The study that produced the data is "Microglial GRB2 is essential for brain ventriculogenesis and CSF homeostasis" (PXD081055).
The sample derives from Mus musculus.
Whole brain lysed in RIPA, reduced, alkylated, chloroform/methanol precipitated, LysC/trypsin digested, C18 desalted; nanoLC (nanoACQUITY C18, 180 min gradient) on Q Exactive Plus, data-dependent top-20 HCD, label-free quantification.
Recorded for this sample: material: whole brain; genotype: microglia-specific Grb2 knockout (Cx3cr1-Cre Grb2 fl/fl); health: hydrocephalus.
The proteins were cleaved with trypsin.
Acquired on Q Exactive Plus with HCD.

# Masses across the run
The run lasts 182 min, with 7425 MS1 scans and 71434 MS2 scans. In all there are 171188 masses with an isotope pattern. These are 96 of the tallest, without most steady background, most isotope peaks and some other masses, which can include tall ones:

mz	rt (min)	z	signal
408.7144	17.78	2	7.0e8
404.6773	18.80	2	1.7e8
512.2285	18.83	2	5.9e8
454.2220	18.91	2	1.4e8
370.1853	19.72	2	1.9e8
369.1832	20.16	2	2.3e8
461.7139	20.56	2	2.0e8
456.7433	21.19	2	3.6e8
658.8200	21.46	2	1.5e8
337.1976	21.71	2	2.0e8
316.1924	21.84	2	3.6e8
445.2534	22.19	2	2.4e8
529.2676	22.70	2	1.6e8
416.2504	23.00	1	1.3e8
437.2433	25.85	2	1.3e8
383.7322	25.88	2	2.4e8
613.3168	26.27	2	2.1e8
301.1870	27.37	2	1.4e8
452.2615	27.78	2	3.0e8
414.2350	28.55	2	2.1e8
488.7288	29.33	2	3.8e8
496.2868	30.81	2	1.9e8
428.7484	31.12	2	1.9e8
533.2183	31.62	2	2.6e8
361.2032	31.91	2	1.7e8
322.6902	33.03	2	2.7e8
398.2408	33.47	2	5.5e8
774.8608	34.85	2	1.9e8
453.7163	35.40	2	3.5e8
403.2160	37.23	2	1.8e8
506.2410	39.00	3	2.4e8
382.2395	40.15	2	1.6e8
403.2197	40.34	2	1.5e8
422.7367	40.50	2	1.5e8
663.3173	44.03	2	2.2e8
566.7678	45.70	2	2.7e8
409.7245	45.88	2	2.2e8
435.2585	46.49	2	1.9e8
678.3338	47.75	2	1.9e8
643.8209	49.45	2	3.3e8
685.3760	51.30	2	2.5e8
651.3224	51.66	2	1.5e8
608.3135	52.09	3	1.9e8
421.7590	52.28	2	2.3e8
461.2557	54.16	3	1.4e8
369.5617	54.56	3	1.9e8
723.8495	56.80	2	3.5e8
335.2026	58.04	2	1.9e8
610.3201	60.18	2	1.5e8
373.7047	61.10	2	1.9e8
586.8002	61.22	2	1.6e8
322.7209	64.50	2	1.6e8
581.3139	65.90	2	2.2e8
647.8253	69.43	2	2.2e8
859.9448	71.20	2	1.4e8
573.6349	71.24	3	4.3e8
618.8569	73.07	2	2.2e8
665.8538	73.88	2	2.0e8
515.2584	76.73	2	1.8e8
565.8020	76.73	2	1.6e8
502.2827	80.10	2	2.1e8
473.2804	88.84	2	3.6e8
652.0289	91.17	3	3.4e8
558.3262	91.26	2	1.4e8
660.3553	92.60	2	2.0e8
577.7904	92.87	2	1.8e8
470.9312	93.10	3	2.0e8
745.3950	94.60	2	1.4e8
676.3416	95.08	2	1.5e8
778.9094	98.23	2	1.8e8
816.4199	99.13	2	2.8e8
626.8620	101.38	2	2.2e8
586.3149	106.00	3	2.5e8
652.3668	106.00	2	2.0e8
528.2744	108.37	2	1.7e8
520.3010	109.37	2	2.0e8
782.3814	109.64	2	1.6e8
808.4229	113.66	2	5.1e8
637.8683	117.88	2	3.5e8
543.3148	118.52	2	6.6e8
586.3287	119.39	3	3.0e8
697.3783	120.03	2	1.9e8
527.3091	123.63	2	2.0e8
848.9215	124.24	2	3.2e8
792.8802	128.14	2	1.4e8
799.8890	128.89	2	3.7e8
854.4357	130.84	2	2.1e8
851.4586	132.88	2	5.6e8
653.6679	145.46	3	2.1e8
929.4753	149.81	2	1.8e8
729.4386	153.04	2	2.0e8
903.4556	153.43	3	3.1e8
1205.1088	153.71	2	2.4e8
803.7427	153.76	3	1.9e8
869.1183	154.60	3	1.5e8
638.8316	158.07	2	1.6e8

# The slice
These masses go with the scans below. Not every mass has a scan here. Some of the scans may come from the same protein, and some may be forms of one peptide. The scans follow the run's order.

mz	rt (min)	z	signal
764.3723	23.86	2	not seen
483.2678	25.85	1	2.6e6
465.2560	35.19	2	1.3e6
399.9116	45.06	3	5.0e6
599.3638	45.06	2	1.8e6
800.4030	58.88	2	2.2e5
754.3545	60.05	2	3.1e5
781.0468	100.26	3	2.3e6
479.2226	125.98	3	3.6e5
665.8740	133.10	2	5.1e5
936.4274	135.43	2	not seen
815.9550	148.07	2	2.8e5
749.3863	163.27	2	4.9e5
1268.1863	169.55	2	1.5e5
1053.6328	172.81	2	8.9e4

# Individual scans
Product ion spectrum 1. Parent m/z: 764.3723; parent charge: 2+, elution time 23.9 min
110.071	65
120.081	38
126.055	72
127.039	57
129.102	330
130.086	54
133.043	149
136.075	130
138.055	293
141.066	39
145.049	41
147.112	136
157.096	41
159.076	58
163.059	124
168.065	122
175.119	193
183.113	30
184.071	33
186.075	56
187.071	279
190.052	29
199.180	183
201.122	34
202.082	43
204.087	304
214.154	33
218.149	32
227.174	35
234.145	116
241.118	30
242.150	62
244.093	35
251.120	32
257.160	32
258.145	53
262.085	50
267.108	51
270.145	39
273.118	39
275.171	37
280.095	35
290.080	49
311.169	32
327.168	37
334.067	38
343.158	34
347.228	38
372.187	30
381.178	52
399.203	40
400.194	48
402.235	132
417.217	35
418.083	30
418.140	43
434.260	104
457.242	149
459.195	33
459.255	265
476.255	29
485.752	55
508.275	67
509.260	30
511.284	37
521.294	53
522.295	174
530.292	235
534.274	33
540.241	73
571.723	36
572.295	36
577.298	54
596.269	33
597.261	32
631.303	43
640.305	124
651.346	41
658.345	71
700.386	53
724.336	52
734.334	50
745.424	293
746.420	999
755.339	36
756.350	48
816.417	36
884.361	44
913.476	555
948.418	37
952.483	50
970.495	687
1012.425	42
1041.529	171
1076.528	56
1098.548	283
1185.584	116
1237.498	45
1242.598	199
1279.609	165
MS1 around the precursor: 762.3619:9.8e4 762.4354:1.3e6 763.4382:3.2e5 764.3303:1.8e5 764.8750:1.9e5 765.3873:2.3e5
Shortlist:
1. GEVGSGAGPGTQAGPSAK (high)
Marked peaks:
- 129.102: y1-H2O
- 130.086: y1-NH3
- 147.112: y1
- 159.076: a2
- 184.071: internal GSG-H2O
- 187.071: b2
- 201.122: y2-NH3
- 202.082: internal GSG
- 218.149: y2
- 258.145: a3
- 273.118: internal GSGA
- 343.158: b4
- 400.194: y9-NH3++
- 402.235: y4
- 457.242: y10++
- 459.255: y5
- 485.752: y11++
- 530.292: y6
- 540.241: b7-H2O
- 597.261: b8-H2O
- 658.345: y7
- 816.417: y9
- 913.476: y10
- 952.483: y11-H2O
- 970.495: y11
- 1041.529: y12
- 1098.548: y13
- 1185.584: y14
- 1242.598: y15

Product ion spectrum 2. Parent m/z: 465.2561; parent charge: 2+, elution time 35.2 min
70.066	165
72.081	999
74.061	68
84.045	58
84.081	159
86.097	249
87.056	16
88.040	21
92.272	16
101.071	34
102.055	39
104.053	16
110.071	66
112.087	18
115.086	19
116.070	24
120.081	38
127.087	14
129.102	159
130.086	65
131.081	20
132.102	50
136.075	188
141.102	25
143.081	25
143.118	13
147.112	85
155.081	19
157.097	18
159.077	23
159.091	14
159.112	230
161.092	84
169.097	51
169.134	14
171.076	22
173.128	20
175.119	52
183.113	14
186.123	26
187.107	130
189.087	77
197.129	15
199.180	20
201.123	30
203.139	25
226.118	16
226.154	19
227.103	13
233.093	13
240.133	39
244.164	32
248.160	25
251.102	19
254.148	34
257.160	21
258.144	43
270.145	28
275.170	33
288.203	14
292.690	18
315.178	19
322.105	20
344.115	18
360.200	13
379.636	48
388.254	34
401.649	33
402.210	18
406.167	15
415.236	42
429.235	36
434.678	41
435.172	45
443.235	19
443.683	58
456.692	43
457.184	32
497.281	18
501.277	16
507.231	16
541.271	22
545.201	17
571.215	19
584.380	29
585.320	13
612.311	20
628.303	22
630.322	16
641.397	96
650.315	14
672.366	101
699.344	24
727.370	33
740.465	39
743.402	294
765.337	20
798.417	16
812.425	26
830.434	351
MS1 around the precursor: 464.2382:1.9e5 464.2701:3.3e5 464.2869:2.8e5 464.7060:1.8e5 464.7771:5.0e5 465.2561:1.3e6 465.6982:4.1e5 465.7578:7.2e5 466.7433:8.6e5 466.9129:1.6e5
Shortlist:
1. VSASRPEAL (high)
Marked peaks:
- 70.066: P immonium
- 72.081: V immonium
- 84.045: E-H2O immonium
- 86.097: L/I immonium
- 102.055: E immonium
- 112.087: R-NH3 immonium
- 131.081: internal SA-CO
- 132.102: y1
- 159.077: internal SA
- 159.112: a2
- 169.097: b2-H2O
- 187.107: b2
- 203.139: y2
- 227.103: internal PE
- 240.133: b3-H2O
- 258.144: b3
- 315.178: internal ASR
- 402.210: internal SASR
- 429.235: y4
- 501.277: b5
- 672.366: y6
- 727.370: b7
- 743.402: y7
- 798.417: b8
- 812.425: y8-H2O
- 830.434: y8

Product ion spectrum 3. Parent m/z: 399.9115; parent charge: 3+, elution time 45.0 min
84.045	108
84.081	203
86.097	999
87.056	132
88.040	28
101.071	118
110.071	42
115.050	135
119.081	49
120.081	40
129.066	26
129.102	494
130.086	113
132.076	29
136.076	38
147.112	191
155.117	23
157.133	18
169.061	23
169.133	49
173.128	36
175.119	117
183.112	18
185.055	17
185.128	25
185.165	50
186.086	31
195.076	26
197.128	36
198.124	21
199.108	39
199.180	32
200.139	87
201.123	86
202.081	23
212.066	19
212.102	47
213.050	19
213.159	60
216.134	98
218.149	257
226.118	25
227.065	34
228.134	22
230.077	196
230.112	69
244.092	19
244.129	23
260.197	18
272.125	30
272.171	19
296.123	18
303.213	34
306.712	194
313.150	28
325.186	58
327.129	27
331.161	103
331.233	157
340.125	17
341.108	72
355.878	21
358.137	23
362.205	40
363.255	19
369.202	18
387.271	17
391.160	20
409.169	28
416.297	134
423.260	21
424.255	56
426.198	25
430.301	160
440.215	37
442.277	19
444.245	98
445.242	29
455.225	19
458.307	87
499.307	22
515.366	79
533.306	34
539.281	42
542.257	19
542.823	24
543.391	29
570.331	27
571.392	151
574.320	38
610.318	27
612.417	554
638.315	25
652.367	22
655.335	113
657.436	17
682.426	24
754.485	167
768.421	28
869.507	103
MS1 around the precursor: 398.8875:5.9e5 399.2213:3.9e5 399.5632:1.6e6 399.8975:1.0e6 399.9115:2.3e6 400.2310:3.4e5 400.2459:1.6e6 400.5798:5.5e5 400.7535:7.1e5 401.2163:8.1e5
Shortlist:
1. LSKDPNIVIAK (high)
Marked peaks:
- 84.081: K-NH3 immonium
- 86.097: L/I immonium
- 87.056: N immonium
- 88.040: D immonium
- 129.102: y1-H2O
- 130.086: y1-NH3
- 147.112: y1
- 173.128: a2
- 183.112: b2-H2O
- 200.139: y2-H2O
- 201.123: b2
- 218.149: y2
- 313.150: internal SKD-H2O
- 325.186: internal PNI
- 327.129: internal DPN
- 331.161: internal SKD
- 331.233: y3
- 424.255: internal PNIV
- 430.301: y4
- 440.215: internal DPNI
- 444.245: b4
- 455.225: internal KDPN
- 499.307: y9++
- 542.823: y10++
- 543.391: y5
- 638.315: b6-NH3
- 655.335: b6
- 657.436: y6
- 754.485: y7
- 768.421: b7
- 869.507: y8
Probably co-isolated: GGQDNIPVLKR, 3+, precursor 399.56. Ions: b2 115.050, y1 175.119, y2 303.213, b4 358.137, y3 416.297, y4 515.366, y5 612.417

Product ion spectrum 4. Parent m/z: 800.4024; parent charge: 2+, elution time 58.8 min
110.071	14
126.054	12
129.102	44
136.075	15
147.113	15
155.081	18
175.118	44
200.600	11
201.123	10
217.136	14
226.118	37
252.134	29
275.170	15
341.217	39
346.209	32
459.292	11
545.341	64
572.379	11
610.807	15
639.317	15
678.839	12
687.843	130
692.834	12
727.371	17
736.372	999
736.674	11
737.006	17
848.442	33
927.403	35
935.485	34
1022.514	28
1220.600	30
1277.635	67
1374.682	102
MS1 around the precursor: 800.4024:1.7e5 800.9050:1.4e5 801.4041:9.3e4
Shortlist:
1. GAPPGPTSSTSDLSGIR (high)
Marked peaks:
- 155.081: internal PG
- 175.118: y1
- 201.123: internal LS
- 226.118: b3
- 252.134: internal PPG
- 545.341: y5
- 610.807: y12++
- 639.317: y13++
- 678.839: y14-H2O++
- 687.843: y14++
- 727.371: y15-H2O++
- 736.372: y15++
- 848.442: y8
- 935.485: y9
- 1022.514: y10
- 1220.600: y12
- 1277.635: y13
- 1374.682: y14

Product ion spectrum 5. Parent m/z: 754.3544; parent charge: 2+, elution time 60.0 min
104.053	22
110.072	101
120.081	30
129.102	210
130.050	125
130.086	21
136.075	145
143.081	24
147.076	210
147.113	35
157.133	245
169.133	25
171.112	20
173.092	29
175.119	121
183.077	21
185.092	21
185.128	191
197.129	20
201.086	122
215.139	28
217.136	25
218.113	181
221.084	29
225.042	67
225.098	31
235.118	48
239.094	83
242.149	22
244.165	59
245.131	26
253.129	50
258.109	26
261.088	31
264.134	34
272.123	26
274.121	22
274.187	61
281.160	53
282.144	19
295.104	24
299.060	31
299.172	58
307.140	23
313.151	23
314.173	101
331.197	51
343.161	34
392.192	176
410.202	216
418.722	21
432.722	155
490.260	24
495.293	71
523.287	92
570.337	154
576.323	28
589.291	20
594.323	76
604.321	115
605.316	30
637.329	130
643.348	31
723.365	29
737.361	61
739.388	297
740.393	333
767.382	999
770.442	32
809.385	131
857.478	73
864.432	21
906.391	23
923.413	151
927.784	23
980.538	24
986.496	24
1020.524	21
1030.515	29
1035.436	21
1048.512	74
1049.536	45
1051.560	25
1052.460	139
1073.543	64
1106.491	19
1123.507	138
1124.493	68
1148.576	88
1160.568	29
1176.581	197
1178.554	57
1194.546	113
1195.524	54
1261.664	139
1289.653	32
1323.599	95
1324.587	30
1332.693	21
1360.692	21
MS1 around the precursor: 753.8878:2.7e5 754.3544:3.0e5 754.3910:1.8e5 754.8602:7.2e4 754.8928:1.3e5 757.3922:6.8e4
Shortlist:
1. AIEAAENGDFSEVR (high)
Marked peaks:
- 120.081: F immonium
- 157.133: a2
- 175.119: y1
- 185.128: b2
- 272.123: internal EAA
- 274.187: y2
- 314.173: b3
- 490.260: y4
- 637.329: y5
- 809.385: y7
- 906.391: y8-NH3
- 923.413: y8
- 1035.436: y9-NH3
- 1052.460: y9
- 1106.491: y10-NH3
- 1123.507: y10
- 1194.546: y11
- 1323.599: y12

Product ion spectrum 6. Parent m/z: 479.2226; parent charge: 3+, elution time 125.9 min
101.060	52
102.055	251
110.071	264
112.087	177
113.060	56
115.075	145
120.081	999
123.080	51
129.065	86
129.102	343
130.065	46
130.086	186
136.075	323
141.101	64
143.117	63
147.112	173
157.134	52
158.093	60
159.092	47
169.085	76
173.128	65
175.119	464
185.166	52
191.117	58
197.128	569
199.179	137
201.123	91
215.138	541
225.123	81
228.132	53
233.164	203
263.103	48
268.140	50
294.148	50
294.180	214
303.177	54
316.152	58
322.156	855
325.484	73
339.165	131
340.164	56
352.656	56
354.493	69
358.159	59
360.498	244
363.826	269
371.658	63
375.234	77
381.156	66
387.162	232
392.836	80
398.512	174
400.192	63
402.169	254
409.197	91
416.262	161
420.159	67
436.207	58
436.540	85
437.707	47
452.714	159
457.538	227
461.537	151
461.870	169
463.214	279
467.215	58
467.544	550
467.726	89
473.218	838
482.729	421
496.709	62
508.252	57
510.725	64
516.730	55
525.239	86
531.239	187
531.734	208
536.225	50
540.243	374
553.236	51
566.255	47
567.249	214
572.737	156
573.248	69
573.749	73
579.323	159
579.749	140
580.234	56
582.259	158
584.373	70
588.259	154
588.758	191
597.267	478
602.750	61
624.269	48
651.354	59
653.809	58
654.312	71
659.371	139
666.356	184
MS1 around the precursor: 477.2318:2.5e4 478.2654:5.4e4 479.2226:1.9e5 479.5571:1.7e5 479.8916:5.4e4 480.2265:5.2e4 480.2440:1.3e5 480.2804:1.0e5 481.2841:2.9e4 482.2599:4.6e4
Shortlist: no peptide assigned

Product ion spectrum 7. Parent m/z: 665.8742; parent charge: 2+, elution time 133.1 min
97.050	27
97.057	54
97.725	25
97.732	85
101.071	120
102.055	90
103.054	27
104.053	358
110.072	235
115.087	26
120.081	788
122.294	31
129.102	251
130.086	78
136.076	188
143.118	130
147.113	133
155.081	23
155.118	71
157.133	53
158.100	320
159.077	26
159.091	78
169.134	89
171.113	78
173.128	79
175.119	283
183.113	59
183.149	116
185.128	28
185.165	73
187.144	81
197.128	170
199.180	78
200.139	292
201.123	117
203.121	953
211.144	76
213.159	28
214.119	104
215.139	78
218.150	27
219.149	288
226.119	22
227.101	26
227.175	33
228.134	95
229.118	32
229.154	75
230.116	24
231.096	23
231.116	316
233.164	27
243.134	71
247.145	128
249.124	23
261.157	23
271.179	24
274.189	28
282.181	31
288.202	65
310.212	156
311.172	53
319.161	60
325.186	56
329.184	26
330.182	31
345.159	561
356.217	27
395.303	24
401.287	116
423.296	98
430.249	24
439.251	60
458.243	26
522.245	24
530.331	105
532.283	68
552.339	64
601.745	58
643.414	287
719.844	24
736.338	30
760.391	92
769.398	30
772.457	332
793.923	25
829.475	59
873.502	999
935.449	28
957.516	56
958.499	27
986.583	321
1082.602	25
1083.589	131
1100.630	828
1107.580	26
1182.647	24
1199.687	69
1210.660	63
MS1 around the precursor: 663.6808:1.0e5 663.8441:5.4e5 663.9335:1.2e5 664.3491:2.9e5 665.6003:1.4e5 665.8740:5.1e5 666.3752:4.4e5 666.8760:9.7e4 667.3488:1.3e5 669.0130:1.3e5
Shortlist:
1. MVNLTELELIR (high)
Marked peaks:
- 102.055: E immonium
- 104.053: M immonium
- 175.119: y1
- 187.144: internal LT-CO
- 197.128: internal LT-H2O
- 199.180: internal LI-CO
- 200.139: internal NL-CO
- 203.121: a2
- 214.119: internal VN
- 215.139: internal LT
- 227.175: internal LI
- 228.134: internal NL
- 231.096: internal TE
- 231.116: b2
- 243.134: internal EL
- 271.179: y2-NH3
- 288.202: y2
- 311.172: internal NLT-H2O
- 329.184: internal NLT
- 345.159: b3
- 356.217: internal LEL
- 401.287: y3
- 430.249: a4
- 458.243: b4
- 530.331: y4
- 643.414: y5
- 772.457: y6
- 873.502: y7
- 986.583: y8
- 1100.630: y9

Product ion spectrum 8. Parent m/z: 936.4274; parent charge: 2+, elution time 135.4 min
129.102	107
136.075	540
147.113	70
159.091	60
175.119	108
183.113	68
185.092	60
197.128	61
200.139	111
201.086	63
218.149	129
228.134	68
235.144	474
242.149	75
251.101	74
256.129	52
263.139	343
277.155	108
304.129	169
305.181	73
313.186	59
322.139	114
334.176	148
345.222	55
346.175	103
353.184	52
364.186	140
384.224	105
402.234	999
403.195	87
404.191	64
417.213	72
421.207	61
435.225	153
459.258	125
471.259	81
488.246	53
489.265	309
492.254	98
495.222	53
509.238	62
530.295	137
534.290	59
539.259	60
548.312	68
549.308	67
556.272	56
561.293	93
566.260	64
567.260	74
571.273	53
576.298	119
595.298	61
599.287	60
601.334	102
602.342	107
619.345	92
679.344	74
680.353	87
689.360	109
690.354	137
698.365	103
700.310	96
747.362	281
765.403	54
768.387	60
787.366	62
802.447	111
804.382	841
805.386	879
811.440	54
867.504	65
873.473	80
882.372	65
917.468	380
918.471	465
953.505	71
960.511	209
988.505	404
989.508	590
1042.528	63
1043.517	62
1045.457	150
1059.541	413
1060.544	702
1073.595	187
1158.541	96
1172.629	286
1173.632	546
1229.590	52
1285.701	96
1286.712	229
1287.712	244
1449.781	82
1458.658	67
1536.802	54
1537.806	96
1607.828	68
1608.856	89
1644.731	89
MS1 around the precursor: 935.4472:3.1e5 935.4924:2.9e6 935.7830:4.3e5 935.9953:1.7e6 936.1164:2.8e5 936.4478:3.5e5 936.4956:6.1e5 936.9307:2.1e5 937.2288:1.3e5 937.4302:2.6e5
Shortlist:
1. QVWDNALYC[Carbamidomethyl]VMGPYR (fairly high)
Marked peaks:
- 136.075: Y immonium
- 159.091: W immonium
- 175.119: y1
- 200.139: a2
- 228.134: b2
- 492.254: y4
- 1045.457: y8
- 1158.541: y9
- 1229.590: y10
- 1458.658: y12
- 1644.731: y13

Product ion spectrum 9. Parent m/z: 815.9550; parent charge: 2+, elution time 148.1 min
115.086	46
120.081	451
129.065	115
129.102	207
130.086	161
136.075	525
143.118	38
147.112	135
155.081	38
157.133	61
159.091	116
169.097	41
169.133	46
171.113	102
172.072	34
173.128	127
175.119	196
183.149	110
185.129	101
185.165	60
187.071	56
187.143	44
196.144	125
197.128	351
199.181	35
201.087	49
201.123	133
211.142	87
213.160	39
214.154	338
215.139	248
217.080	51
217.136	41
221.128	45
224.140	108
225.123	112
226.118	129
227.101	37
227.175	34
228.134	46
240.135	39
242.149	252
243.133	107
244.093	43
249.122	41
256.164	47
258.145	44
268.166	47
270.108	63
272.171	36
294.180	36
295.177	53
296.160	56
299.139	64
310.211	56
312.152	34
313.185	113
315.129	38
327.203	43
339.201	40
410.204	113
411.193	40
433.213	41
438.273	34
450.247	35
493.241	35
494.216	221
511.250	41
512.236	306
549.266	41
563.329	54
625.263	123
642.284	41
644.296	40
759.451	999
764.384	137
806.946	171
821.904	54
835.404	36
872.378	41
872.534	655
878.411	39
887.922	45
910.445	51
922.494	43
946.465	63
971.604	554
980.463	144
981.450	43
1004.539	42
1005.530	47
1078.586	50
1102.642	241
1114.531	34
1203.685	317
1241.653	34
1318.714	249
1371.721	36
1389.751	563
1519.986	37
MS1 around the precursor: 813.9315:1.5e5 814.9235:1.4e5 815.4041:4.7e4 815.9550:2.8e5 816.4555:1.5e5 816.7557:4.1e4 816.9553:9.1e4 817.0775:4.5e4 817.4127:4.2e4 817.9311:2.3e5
Shortlist:
1. QLADTMVLPVIQFR (high)
Marked peaks:
- 120.081: F immonium
- 157.133: internal LA-CO
- 169.133: internal PV-CO
- 175.119: y1
- 183.149: internal LP-CO
- 185.129: internal LA
- 185.165: internal VL-CO
- 187.071: internal AD
- 197.128: internal PV
- 211.142: internal LP
- 213.160: internal VL
- 214.154: a2
- 217.080: internal DT
- 224.140: b2-H2O
- 225.123: b2-NH3
- 242.149: b2
- 295.177: b3-H2O
- 296.160: b3-NH3
- 310.211: internal VLP
- 313.185: b3
- 410.204: b4-H2O
- 411.193: b4-NH3
- 433.213: y3-NH3
- 438.273: internal PVIQ
- 450.247: y3
- 511.250: b5-H2O
- 512.236: b5-NH3
- 563.329: y4
- 642.284: b6-H2O
- 759.451: y6
- 806.946: p-H2O++
- 872.534: y7
- 971.604: y8
- 1102.642: y9
- 1203.685: y10
- 1318.714: y11
- 1389.751: y12

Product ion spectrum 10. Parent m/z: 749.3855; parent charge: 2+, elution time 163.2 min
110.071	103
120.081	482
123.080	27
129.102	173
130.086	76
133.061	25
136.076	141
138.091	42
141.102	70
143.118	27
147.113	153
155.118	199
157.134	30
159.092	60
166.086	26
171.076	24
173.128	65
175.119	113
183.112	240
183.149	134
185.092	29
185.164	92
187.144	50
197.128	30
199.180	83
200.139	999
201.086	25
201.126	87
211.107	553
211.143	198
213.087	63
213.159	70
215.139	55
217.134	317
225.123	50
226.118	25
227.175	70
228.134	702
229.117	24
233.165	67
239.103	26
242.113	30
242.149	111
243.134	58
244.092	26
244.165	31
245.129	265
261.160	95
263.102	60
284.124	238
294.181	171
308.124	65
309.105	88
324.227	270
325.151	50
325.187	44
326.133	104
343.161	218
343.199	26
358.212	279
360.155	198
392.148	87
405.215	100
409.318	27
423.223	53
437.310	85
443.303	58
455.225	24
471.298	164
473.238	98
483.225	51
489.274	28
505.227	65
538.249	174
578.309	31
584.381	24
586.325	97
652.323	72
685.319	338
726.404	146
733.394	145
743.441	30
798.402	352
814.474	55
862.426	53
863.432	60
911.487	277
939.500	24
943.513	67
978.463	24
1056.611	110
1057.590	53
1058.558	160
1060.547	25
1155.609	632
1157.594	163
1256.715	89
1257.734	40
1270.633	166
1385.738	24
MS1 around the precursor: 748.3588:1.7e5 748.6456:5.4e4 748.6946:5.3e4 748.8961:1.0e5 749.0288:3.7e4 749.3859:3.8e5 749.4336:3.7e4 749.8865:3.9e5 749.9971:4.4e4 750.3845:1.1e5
Shortlist:
1. NLDPFLLFDEFK (high)
Marked peaks:
- 120.081: F immonium
- 129.102: y1-H2O
- 130.086: y1-NH3
- 147.113: y1
- 185.092: internal DP-CO
- 199.180: internal LL-CO
- 200.139: a2
- 211.107: b2-NH3
- 213.087: internal DP
- 217.134: internal PF-CO
- 227.175: internal LL
- 228.134: b2
- 229.117: internal LD
- 233.165: internal FL-CO
- 245.129: internal PF
- 261.160: internal FL
- 263.102: internal FD
- 294.181: y2
- 325.151: b3-H2O
- 326.133: b3-NH3
- 343.161: b3
- 358.212: internal PFL
- 360.155: internal DPF
- 392.148: internal FDE
- 405.215: y3-H2O
- 423.223: y3
- 471.298: internal PFLL
- 473.238: internal LDPF
- 489.274: internal LLFD
- 505.227: internal LFDE
- 538.249: y4
- 578.309: y9++
- 685.319: y5
- 733.394: internal PFLLFD
- 798.402: y6
- 911.487: y7
- 1058.558: y8
- 1155.609: y9
- 1270.633: y10

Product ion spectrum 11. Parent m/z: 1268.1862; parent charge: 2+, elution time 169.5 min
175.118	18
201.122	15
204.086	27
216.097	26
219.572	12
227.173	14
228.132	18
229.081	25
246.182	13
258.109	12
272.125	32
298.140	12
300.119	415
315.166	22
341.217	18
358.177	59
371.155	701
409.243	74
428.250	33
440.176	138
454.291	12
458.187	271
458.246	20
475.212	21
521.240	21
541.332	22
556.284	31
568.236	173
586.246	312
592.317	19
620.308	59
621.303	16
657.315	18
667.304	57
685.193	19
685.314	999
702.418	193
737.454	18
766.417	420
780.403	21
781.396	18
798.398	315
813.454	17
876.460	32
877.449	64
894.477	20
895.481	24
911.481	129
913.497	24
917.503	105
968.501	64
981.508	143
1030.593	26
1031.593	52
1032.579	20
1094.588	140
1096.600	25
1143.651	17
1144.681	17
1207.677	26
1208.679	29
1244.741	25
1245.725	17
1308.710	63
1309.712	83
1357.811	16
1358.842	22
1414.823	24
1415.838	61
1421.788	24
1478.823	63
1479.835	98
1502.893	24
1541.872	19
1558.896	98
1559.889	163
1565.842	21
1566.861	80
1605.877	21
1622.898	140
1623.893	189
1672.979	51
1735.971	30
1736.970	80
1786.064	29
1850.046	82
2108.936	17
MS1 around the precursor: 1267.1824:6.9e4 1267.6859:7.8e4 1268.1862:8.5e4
Shortlist: not identified

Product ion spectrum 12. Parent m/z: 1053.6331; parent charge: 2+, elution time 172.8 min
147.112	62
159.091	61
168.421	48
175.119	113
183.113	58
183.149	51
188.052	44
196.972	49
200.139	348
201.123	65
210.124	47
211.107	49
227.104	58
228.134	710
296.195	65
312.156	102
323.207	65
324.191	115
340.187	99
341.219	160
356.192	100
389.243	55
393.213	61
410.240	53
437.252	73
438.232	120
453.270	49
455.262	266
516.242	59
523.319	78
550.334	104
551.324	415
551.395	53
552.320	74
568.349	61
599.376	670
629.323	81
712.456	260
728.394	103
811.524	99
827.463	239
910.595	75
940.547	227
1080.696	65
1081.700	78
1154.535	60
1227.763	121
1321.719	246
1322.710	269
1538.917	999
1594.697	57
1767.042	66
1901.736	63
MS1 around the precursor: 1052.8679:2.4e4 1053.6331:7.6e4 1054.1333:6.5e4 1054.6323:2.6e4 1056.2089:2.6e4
Shortlist:
1. QVLNLPDVFGLVVLPLELK (high)
Marked peaks:
- 147.112: y1
- 200.139: a2
- 210.124: b2-H2O
- 211.107: b2-NH3
- 228.134: b2
- 312.156: internal PDV
- 323.207: b3-H2O
- 324.191: b3-NH3
- 340.187: internal PLE
- 341.219: b3
- 389.243: y3
- 437.252: b4-H2O
- 438.232: b4-NH3
- 453.270: internal LPLE
- 455.262: b4
- 516.242: internal PDVFG
- 550.334: b5-H2O
- 551.324: b5-NH3
- 568.349: b5
- 599.376: y5
- 712.456: y6
- 811.524: y7
- 910.595: y8
- 1080.696: y10
- 1081.700: y10 iso1
- 1227.763: y11
- 1538.917: y14

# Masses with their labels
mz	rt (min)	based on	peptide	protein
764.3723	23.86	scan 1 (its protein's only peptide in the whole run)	GEVGSGAGPGTQAGPSAK	Usp19 (rests on one peptide)
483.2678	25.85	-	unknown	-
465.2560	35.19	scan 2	VSASRPEAL	Syt1
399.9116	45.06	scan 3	LSKDPNIVIAK	Pdia3
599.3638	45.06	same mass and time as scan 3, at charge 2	LSKDPNIVIAK	Pdia3
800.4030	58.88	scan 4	GAPPGPTSSTSDLSGIR	Gdpgp1
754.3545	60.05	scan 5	AIEAAENGDFSEVR	Selenoo
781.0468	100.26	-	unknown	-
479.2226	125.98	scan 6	unknown	-
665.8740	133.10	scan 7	MVNLTELELIR	Lrrc8a
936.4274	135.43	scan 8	QVWDNALYC[Carbamidomethyl]VMGPYR	Sv2b
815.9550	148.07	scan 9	QLADTMVLPVIQFR	Appl2
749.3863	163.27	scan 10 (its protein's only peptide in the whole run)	NLDPFLLFDEFK	Pir (rests on one peptide)
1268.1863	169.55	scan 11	unknown	-
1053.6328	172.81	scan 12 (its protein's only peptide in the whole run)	QVLNLPDVFGLVVLPLELK	Fbxo7 (rests on one peptide)